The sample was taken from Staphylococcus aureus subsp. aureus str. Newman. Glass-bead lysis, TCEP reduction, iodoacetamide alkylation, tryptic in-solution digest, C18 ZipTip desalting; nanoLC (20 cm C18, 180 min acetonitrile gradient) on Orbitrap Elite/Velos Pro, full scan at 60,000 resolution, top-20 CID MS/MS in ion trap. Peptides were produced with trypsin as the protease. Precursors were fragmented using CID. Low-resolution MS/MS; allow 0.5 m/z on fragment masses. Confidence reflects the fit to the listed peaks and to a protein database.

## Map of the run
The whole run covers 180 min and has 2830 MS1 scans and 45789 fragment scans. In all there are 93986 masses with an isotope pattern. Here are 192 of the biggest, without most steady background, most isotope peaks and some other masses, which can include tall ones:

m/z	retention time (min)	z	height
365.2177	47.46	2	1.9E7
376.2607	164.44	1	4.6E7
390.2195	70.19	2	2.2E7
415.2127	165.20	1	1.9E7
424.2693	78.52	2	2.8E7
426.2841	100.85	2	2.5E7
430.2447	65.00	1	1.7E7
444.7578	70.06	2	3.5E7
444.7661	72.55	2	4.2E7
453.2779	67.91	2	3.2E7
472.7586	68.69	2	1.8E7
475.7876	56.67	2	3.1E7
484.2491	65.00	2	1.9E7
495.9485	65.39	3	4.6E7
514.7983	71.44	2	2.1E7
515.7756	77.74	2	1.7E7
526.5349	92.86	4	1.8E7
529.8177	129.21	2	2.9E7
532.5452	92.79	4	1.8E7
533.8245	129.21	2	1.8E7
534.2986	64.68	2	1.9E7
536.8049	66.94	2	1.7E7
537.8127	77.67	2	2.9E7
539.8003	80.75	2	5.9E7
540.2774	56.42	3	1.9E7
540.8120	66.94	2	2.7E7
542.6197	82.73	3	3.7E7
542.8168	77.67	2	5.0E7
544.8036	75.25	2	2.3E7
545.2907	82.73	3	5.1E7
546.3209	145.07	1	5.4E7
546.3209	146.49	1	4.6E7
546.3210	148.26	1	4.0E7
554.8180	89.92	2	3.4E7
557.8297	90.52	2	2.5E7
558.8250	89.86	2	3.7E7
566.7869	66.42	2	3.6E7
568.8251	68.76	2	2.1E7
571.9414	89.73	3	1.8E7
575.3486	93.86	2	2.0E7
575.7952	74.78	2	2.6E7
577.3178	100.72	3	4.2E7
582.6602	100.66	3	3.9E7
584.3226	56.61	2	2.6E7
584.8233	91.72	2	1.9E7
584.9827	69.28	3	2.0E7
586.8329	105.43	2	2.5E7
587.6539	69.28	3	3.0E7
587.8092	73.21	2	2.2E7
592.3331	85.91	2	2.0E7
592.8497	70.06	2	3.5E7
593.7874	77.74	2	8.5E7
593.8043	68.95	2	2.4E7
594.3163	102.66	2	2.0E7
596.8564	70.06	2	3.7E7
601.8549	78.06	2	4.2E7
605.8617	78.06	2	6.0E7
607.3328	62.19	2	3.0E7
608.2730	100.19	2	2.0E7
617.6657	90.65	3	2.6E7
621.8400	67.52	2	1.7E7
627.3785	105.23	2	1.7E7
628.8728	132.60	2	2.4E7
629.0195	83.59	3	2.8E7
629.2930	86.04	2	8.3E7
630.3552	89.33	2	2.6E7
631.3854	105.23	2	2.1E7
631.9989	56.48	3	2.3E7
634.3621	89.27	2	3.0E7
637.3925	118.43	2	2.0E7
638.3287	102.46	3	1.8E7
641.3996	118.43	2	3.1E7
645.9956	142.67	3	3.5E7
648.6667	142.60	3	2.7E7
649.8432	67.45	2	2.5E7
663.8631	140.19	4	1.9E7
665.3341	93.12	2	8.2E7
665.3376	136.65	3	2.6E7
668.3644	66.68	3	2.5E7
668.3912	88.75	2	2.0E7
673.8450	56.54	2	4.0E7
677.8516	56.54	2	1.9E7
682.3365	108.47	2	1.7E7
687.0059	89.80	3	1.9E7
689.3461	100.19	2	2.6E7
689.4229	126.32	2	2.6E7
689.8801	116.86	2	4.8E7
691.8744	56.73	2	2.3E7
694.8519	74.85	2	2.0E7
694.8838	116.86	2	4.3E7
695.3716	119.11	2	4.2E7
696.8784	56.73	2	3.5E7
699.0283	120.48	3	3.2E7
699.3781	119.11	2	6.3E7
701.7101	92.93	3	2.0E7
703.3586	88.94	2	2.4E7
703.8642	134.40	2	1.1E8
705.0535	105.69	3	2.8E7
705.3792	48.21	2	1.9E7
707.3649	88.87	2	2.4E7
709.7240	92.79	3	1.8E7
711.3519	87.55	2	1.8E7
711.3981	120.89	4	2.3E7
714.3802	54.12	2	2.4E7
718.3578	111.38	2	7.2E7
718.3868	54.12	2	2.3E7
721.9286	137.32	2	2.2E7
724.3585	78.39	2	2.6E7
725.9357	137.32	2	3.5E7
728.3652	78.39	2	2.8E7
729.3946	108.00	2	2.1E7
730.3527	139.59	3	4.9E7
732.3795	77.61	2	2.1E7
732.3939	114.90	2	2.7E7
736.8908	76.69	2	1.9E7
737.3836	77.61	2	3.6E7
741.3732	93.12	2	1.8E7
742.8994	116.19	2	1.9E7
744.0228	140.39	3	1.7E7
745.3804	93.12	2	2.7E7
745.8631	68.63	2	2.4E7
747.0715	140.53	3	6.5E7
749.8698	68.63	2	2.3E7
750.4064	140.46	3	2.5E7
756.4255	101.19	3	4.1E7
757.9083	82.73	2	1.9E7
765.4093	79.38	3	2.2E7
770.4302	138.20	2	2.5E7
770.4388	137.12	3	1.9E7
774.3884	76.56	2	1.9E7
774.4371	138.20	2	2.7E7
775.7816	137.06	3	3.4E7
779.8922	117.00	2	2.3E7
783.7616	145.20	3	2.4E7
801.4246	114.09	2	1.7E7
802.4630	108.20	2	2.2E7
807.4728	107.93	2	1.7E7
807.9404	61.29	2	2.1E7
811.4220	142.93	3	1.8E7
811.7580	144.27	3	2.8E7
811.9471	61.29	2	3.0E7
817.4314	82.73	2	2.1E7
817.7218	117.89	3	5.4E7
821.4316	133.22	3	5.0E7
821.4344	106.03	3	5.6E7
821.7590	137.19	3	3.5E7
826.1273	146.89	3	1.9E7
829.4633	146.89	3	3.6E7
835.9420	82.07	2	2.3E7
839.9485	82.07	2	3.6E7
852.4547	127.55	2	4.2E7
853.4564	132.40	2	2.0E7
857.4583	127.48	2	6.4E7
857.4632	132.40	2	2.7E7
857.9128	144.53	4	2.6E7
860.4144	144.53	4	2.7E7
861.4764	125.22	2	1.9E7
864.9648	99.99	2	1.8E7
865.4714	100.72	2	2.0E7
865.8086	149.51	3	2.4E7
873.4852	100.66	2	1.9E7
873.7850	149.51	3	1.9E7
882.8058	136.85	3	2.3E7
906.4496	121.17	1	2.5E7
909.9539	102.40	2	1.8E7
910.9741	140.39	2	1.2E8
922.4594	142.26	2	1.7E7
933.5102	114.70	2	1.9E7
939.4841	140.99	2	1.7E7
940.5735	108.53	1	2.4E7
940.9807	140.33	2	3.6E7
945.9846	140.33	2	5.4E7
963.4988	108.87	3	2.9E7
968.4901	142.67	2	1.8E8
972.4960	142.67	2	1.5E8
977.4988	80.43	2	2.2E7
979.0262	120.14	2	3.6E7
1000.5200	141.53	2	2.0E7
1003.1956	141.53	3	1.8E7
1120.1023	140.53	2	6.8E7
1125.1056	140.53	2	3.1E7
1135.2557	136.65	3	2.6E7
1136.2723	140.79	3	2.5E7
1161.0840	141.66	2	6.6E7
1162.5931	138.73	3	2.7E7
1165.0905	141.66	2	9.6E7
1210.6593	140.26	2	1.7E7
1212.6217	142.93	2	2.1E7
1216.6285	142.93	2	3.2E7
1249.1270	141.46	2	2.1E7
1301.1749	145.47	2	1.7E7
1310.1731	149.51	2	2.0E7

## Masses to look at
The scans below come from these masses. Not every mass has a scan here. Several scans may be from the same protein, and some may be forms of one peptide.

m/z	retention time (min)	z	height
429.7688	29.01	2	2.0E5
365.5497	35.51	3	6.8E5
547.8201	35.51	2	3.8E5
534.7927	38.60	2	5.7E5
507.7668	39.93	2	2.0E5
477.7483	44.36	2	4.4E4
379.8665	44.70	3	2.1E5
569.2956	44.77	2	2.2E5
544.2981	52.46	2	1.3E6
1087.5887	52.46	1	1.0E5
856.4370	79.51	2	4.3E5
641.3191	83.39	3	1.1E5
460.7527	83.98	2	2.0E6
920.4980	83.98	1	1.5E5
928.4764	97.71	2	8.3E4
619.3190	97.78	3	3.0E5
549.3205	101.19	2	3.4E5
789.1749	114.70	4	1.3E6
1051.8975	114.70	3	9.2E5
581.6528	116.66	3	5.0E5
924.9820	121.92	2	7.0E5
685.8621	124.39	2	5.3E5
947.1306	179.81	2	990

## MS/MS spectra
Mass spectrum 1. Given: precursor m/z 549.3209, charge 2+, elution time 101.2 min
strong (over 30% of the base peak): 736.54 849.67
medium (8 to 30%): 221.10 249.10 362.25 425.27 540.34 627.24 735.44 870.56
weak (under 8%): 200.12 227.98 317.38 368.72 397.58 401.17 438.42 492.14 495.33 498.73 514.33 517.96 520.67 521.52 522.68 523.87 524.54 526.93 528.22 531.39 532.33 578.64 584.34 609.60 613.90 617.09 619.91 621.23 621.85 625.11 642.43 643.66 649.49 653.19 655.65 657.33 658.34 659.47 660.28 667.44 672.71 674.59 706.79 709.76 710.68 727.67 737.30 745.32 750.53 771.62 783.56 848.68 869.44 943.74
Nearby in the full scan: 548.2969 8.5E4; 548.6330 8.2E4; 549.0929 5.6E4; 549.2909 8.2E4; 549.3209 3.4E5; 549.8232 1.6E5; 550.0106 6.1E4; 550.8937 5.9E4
Explained peaks: y6 736.54 | y7 +L 849.67 | y7++ 425.27 | b2 +TF 249.10 | b3 +L 362.25 | a2 221.10 | precursor-H2O++ 540.34
Putative peptide: TFLPELIEK(+8) - 95%
Source protein: Isoprenyl transferase (uppS, P60476)

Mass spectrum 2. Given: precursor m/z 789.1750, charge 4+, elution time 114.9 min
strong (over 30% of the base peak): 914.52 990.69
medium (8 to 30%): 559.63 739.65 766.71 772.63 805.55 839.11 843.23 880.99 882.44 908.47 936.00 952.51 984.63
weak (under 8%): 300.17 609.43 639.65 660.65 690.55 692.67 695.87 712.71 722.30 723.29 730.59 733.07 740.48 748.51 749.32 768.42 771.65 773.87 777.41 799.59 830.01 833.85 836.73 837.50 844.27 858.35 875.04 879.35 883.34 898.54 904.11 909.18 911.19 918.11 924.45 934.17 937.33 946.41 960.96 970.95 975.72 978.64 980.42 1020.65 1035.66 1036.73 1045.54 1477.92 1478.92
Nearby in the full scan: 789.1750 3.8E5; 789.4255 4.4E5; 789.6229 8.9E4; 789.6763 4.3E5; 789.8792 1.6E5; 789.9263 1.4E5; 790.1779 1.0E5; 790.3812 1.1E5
Explained peaks: y8 924.45 | y15++ 839.11 | y16++ +S 882.44 | y17++ +A 918.11 | y18++ +D 975.72 | y21+++ +NDK(+8) 772.63 | y22+++ +V 805.55 | y23+++ +L 843.23 | y24+++ +L 880.99 | y25+++ +T 914.52 | y26+++ +L 952.51 | y27+++ +D 990.69 | b3 +ALD 300.17 | b14 1477.92 | b14++ 739.65 | y27-H2O+++ 984.63 | b6-H2O 609.43
Putative peptide: ALDLTLLVNDK(+8)DASPTVTAFK(+8)PNTNDEVK(+8) - 99%
Source protein: Aminotransferase, class V (NWMN_1616, A0A0H3K8Z8)

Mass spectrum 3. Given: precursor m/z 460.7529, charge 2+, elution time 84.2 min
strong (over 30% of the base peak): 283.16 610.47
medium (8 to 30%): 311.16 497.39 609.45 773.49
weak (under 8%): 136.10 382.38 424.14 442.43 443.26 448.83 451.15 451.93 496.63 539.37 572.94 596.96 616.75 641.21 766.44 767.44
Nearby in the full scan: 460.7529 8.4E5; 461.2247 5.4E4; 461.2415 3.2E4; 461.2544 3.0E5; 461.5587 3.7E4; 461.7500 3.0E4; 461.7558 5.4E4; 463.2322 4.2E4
Explained peaks: y3 +LNK(+8) 382.38 | y4 +D 497.39 | y5 +L 610.47 | y6 +Y 773.49 | b2 +FY 311.16 | b3 +L 424.14 | b4 +D 539.37 | b6 +LN 766.44 | a2 283.16 | precursor-H2O++ 451.93 | immonium Y 136.10
Putative peptide: FYLDLNK(+8) - 99%
Source protein: Aminotransferase, class V (NWMN_1616, A0A0H3K8Z8)

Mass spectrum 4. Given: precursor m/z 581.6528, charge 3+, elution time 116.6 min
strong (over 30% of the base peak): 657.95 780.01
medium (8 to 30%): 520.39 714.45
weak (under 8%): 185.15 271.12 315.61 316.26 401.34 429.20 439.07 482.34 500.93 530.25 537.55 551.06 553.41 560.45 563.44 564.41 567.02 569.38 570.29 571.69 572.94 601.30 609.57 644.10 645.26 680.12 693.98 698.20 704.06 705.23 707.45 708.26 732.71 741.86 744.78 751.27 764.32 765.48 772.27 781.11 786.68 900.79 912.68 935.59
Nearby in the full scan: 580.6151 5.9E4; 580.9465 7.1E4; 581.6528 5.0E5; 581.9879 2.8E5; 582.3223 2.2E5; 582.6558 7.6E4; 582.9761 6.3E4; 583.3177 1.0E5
Explained peaks: y12++ 657.95 | y12+++ 439.07 | y14++ +ML 780.01 | y14+++ 520.39 | b3 +AIM 316.26 | b4 +L 429.20 | a4 401.34 | y13++ or y6-H2O 714.45
Putative peptide: AIMLPPGLAFVAYSHR - 90%
Source protein: Aminotransferase, class V (NWMN_1616, A0A0H3K8Z8)

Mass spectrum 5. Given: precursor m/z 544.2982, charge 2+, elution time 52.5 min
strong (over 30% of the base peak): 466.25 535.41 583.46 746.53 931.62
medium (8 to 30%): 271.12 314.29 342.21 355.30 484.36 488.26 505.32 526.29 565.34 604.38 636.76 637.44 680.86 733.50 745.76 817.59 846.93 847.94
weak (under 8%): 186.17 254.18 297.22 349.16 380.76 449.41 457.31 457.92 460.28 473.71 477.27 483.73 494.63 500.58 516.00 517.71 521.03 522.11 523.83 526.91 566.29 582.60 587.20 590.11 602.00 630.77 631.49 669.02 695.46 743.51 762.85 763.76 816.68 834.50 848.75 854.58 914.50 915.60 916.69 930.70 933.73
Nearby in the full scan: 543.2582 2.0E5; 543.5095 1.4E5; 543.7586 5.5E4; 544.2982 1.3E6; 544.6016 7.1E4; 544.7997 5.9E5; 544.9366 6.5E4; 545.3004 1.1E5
Explained peaks: y3 +TVK(+8) 355.30 | y4 +E 484.36 | y5 +V 583.46 | y6 +Y 746.53 | y7 +A 817.59 | y8 +N 931.62 | y8++ 466.25 | b3 +GVN 271.12 | b4 +A 342.21 | b5 +Y 505.32 | b6 +V 604.38 | b7 +E 733.50 | b8 +T 834.50 | y5-H2O 565.34 | y8-NH3 914.50 | b5-NH3 488.26 | a4 314.29 | precursor-H2O++ 535.41 | y5-H2O isotope 566.29
Putative peptide: GVNAYVETVK(+8) - 99%
Source protein: Aminotransferase, class V (NWMN_1616, A0A0H3K8Z8)

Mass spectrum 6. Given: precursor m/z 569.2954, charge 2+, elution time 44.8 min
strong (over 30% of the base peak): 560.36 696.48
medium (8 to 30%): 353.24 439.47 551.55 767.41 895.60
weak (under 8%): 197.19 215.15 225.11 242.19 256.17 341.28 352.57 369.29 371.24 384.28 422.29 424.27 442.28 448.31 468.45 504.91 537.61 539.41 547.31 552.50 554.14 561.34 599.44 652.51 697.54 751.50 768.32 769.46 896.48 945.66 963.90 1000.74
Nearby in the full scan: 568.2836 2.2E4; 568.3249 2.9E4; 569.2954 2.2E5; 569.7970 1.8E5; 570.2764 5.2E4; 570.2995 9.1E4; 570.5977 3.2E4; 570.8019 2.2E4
Explained peaks: y3 +GHR 369.29 | y4 +V 468.45 | y6 +PM 696.48 | y7 +A 767.41 | y7++ 384.28 | y8 +Q 895.60 | y8++ 448.31 | y9++ +I 504.91 | b3 +EIQ 371.24 | b4 +A 442.28 | b7 +PMV 769.46 | y8-H2O++ 439.47 | b3-H2O 353.24 | b4-H2O 424.27 | precursor-H2O++ 560.36 | y6 isotope 697.54 | y7 isotope 768.32 | y8 isotope 896.48
Putative peptide: EIQAPMVGHR - 99%
Source protein: Aminotransferase, class V (NWMN_1616, A0A0H3K8Z8)

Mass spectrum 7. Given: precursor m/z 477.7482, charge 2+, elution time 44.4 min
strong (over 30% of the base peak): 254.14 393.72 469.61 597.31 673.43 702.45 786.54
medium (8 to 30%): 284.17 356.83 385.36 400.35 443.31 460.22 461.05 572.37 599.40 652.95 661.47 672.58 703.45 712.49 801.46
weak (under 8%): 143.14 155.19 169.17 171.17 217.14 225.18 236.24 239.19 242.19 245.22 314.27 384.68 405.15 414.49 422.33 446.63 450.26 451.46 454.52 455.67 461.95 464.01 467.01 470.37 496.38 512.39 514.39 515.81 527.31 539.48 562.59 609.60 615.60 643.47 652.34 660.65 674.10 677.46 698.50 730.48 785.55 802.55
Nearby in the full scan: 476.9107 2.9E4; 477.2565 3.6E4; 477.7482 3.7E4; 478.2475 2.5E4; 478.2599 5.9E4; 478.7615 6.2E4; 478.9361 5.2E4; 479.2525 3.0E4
Explained peaks: y1 +K(+8) 155.19 | y2 +V 254.14 | y5 +VDE 597.31 | y6 +D 712.49 | y6++ 356.83 | b5 572.37 | y2-H2O 236.24 | b2-H2O 225.18 | precursor-NH3++ 469.61
Putative peptide: IEDVDEVK(+8) - 90%
Source protein: GTP cyclohydrolase 1 type 2 homolog (SAV1559, P67272)

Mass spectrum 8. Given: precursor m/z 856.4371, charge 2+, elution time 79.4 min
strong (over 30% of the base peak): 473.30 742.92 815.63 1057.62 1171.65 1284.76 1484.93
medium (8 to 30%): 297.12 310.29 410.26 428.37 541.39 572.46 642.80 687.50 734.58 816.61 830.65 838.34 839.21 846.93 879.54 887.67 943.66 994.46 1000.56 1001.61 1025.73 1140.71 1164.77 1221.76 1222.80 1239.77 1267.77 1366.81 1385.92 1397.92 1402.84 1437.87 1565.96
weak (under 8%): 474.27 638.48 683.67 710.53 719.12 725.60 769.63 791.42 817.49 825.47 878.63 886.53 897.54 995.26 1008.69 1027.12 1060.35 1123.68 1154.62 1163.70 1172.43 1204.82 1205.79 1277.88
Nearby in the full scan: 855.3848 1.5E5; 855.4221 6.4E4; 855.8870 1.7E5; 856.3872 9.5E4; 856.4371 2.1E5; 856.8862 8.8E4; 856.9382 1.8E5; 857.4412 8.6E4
Explained peaks: y2 +YK 310.29 | y3 +Y 473.30 | y4 +V 572.46 | y5 +D 687.50 | y6 +Q 815.63 | y7 +Q 943.66 | y8 +N 1057.62 | y9 +N 1171.65 | y10 +I 1284.76 | y11 +I 1397.92 | y12 +S 1484.93 | y12++ 742.92 | b4 428.37 | b5 +I 541.39 | b7 +NN 769.63 | b8 +Q 897.54 | b9 +Q 1025.73 | b10 +D 1140.71 | b11 +V 1239.77 | b12 +Y 1402.84 | b13 +Y 1565.96 | y9-NH3 1154.62 | y10-NH3 1267.77 | b4-H2O 410.26 | b6-NH3 638.48 | b8-H2O 879.54 | b9-NH3 1008.69 | b10-NH3 1123.68 | b11-H2O 1221.76 | b11-NH3 1222.80 | y3 isotope 474.27 | y6 isotope 816.61
Putative peptide: NISIINNQQDVYYK - 99%
Source protein: GTP cyclohydrolase 1 type 2 homolog (SAV1559, P67272)

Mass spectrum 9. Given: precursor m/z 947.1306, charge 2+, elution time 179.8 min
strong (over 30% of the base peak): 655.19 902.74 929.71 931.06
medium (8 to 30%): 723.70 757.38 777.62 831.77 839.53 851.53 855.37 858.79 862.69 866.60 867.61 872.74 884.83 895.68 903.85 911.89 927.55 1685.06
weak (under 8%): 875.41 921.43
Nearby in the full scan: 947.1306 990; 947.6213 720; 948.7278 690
Explained peaks: none
Putative peptide: no confident match

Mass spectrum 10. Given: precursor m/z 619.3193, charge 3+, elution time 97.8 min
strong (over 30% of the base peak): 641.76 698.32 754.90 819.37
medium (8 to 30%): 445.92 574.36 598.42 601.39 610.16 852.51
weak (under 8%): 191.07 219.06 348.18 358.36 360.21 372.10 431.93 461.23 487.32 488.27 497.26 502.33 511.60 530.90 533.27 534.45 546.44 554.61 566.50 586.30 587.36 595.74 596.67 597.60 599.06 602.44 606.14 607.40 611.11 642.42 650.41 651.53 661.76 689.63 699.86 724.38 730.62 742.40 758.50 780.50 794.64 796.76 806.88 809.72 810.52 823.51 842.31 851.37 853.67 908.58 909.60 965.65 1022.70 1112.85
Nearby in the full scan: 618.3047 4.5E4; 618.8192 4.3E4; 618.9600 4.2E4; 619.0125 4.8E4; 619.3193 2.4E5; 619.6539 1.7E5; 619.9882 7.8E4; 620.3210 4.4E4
Explained peaks: y8++ 497.26 | y10++ +SD 598.42 | y11++ +S 641.76 | y12++ +I 698.32 | y13++ +L 754.90 | y14++ +E 819.37 | b2 +AF 219.06 | b3 +E 348.18 | b4 +L 461.23 | b5 +I 574.36
Putative peptide: AFELISSDDR(+10)LTDEVK(+8) - 99%
Source protein: Farnesyl diphosphate synthase (ispA, A0A0H3K8P7)

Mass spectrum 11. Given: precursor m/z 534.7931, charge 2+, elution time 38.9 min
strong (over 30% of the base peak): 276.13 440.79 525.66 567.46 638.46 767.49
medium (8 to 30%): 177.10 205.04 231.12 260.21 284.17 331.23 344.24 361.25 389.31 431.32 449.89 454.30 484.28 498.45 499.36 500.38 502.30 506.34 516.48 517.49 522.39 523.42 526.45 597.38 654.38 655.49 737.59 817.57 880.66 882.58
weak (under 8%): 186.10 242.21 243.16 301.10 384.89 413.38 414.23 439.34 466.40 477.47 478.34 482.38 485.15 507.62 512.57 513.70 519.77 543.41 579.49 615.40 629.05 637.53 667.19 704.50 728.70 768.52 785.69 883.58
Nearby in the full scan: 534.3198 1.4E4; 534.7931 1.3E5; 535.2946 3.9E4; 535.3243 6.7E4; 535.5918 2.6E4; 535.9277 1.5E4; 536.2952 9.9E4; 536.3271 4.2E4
Explained peaks: y4 454.30 | y5 +I 567.46 | y6 +A 638.46 | y7 +E 767.49 | y8 +I 880.66 | y8++ 440.79 | b4 431.32 | b5 +A 502.30 | b6 +I 615.40 | b4-H2O 413.38 | b5-H2O 484.28 | b6-H2O 597.38 | b3-H2O or y5++ 284.17 | precursor-H2O++ 525.66 | b5-H2O isotope 485.15 | y7 isotope 768.52
Putative peptide: STIEAINNAK(+8) - 99%
Source protein: Isoprenyl transferase (uppS, P60476)

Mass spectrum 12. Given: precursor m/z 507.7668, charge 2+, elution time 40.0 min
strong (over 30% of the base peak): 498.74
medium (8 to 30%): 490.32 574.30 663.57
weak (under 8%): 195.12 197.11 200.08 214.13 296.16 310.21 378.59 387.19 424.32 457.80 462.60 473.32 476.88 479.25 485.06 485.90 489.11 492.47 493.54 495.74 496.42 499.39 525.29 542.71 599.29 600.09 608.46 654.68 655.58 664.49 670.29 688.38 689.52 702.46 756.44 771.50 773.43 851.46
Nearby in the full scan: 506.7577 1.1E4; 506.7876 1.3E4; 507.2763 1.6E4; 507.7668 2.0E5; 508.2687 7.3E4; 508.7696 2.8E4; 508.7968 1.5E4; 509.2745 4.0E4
Explained peaks: y2 +YK 310.21 | y3 +Y 473.32 | y4 +T 574.30 | y5 +Q 702.46 | y6 +A 773.43 | y6++ 387.19 | b3-NH3 296.16 | b4-NH3 424.32 | b5-NH3 525.29 | precursor-H2O++ 498.74
Putative peptide: QIAQTYYK - 99%
Source protein: Aminotransferase, class V (NWMN_1616, A0A0H3K8Z8)

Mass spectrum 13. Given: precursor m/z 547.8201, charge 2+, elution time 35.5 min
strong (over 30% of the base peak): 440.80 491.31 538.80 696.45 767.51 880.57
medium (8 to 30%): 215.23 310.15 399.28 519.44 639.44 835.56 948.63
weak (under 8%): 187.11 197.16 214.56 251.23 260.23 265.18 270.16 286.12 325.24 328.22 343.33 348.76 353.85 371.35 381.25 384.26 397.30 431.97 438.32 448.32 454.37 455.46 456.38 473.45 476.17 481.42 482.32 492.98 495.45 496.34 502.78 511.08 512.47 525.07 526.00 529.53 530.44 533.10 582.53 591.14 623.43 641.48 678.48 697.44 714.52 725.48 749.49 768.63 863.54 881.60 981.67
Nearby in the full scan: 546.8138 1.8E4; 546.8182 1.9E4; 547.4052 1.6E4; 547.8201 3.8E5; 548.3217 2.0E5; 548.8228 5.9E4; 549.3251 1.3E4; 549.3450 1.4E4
Explained peaks: y2 +LK 260.23 | y3 +H 397.30 | y4 +G 454.37 | y5 +Q 582.53 | y6 +G 639.44 | y7 +G 696.45 | y7++ 348.76 | y8 +A 767.51 | y8++ 384.26 | y9 +I 880.57 | y9++ 440.80 | y10 +T 981.67 | y10++ 491.31 | b2 +IT 215.23 | b3 +I 328.22 | b4 +A 399.28 | b5 +G 456.38 | b7 +GQ 641.48 | b9 +GH 835.56 | b10 +L 948.63 | y7-H2O 678.48 | y8-H2O 749.49 | b2-H2O 197.16 | b3-H2O 310.15 | b4-H2O 381.25 | b5-H2O 438.32 | b7-H2O 623.43 | a4 371.35 | precursor-H2O++ 538.80 | y4 isotope 455.46 | y7 isotope 697.44 | y8 isotope 768.63 | y9 isotope 881.60
Putative peptide: ITIAGGQGHLK - 99%
Source protein: Aminotransferase, class V (NWMN_1616, A0A0H3K8Z8)

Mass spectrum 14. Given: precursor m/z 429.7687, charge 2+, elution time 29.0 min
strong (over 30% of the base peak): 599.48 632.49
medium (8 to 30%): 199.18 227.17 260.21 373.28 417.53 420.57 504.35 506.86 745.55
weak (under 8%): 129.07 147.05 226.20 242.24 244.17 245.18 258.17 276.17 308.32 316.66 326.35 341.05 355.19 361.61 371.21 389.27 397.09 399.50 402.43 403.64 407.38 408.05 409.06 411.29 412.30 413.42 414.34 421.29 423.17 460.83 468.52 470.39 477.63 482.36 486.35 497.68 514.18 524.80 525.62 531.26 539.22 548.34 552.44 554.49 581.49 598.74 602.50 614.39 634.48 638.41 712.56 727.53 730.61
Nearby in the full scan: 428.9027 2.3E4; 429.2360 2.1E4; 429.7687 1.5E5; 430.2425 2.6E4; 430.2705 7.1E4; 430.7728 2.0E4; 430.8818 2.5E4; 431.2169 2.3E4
Explained peaks: y1 +K 147.05 | y2 +L 260.21 | y3 +E 389.27 | y4 +D 504.35 | y5 +K 632.49 | y6 +I 745.55 | y6++ 373.28 | b2 +II 227.17 | b4 +KD 470.39 | b5 +E 599.48 | b6 +L 712.56 | y2-H2O 242.24 | y4-H2O 486.35 | y5-H2O 614.39 | b5-H2O 581.49 | a2 199.18 | precursor-H2O++ 420.57
Putative peptide: IIKDELK - 99%
Source protein: Aminotransferase, class V (NWMN_1616, A0A0H3K8Z8)

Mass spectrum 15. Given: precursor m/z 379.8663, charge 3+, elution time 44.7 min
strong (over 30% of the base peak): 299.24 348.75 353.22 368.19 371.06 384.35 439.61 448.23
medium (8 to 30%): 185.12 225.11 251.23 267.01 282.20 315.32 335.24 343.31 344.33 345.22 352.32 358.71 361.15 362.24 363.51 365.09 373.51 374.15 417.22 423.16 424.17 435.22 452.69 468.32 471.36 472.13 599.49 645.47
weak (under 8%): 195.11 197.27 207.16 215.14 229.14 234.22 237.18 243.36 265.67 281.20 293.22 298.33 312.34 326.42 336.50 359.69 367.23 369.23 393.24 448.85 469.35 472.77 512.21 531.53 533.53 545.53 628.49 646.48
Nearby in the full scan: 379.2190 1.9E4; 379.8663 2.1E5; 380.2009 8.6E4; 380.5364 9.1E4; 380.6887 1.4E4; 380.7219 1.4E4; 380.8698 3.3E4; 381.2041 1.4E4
The same neutral mass as scan 6, at another charge and at about the same time. Recurring here: that scan's b3, y4, y7++ and y8++.
Explained peaks: y3++ +GHR 185.12 | y4 +V 468.32 | y5 +M 599.49 | y6++ +P 348.75 | y7++ +A 384.35 | y8++ +Q 448.23 | y8+++ 299.24 | b3 +EIQ 371.06 | b2-H2O 225.11 | b3-H2O 353.22 | b4-H2O 424.17 | a2 215.14 | precursor-H2O+++ 374.15 | y4 isotope 469.35
Putative peptide: EIQAPMVGHR - 99%
Source protein: Aminotransferase, class V (NWMN_1616, A0A0H3K8Z8)

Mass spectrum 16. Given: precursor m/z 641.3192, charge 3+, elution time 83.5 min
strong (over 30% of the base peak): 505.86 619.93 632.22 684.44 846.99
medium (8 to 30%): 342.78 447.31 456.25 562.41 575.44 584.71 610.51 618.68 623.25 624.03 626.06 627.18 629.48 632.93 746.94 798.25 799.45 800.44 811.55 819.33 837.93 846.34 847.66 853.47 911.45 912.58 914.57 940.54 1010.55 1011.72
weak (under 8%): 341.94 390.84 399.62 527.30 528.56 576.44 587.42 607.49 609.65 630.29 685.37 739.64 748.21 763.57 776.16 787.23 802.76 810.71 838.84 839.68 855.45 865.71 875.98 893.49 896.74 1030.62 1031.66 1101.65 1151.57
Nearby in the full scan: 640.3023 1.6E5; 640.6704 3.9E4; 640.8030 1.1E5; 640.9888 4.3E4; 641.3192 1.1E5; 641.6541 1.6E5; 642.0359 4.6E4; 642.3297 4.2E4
Explained peaks: y5 587.42 | y6 +P 684.44 | y6++ 342.78 | y7 +D 799.45 | y8 +I 912.58 | b7 798.25 | b8 +I 911.45 | b8++ 456.25 | b9 +V 1010.55 | b9++ 505.86 | b10++ +I 562.41 | b11++ +D 619.93 | y15-H2O++ 855.45 | b8-H2O++ 447.31 | y6 isotope 685.37 | y7 isotope 800.44 | b9 isotope 1011.72
Putative peptide: HGHSYDTIVIDPPSFAR(+10) - 85%; or anything else - 15%
Source protein: Uncharacterized protein (NWMN_0947, A0A0H3K7Y9)

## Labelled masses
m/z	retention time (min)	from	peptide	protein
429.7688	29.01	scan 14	IIKDELK	Aminotransferase, class V (A0A0H3K8Z8)
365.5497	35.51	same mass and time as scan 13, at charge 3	ITIAGGQGHLK	Aminotransferase, class V (A0A0H3K8Z8)
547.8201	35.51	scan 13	ITIAGGQGHLK	Aminotransferase, class V (A0A0H3K8Z8)
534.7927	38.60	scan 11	STIEAINNAK(+8)	uppS
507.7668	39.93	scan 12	QIAQTYYK	Aminotransferase, class V (A0A0H3K8Z8)
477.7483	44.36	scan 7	IEDVDEVK(+8)	SAV1559
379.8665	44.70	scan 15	EIQAPMVGHR	Aminotransferase, class V (A0A0H3K8Z8)
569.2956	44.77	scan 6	EIQAPMVGHR	Aminotransferase, class V (A0A0H3K8Z8)
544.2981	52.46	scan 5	GVNAYVETVK(+8)	Aminotransferase, class V (A0A0H3K8Z8)
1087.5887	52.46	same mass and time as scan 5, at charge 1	GVNAYVETVK(+8)	Aminotransferase, class V (A0A0H3K8Z8)
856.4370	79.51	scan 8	NISIINNQQDVYYK	SAV1559
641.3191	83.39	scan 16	HGHSYDTIVIDPPSFAR(+10)	Uncharacterized protein (A0A0H3K7Y9)
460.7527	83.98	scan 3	FYLDLNK(+8)	Aminotransferase, class V (A0A0H3K8Z8)
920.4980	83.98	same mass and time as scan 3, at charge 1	FYLDLNK(+8)	Aminotransferase, class V (A0A0H3K8Z8)
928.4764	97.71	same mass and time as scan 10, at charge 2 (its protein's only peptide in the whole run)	AFELISSDDR(+10)LTDEVK(+8)	ispA (rests on one peptide)
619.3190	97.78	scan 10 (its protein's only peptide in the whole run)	AFELISSDDR(+10)LTDEVK(+8)	ispA (rests on one peptide)
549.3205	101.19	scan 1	TFLPELIEK(+8)	uppS
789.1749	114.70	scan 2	ALDLTLLVNDK(+8)DASPTVTAFK(+8)PNTNDEVK(+8)	Aminotransferase, class V (A0A0H3K8Z8)
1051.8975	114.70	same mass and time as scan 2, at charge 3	ALDLTLLVNDK(+8)DASPTVTAFK(+8)PNTNDEVK(+8)	Aminotransferase, class V (A0A0H3K8Z8)
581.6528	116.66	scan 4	AIMLPPGLAFVAYSHR	Aminotransferase, class V (A0A0H3K8Z8)
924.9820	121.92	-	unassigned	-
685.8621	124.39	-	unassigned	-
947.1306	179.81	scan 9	unassigned	-

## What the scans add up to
- Scans 1 and 11: 2 peptides of Isoprenyl transferase (uppS, P60476). These scans cover residues 102-110 and 126-135 of its 256 residues.
- Scans 2, 3, 4, 5, 6, 12, 13, 14 and 15: 8 peptides of Aminotransferase, class V (NWMN_1616, A0A0H3K8Z8). These scans cover residues 23-32, 96-103, 196-211, 224-230, 251-260, 284-319 and 324-334 of its 386 residues.
- Scans 7 and 8: 2 peptides of GTP cyclohydrolase 1 type 2 homolog (SAV1559, P67272). These scans cover residues 120-133 and 190-197 of its 366 residues.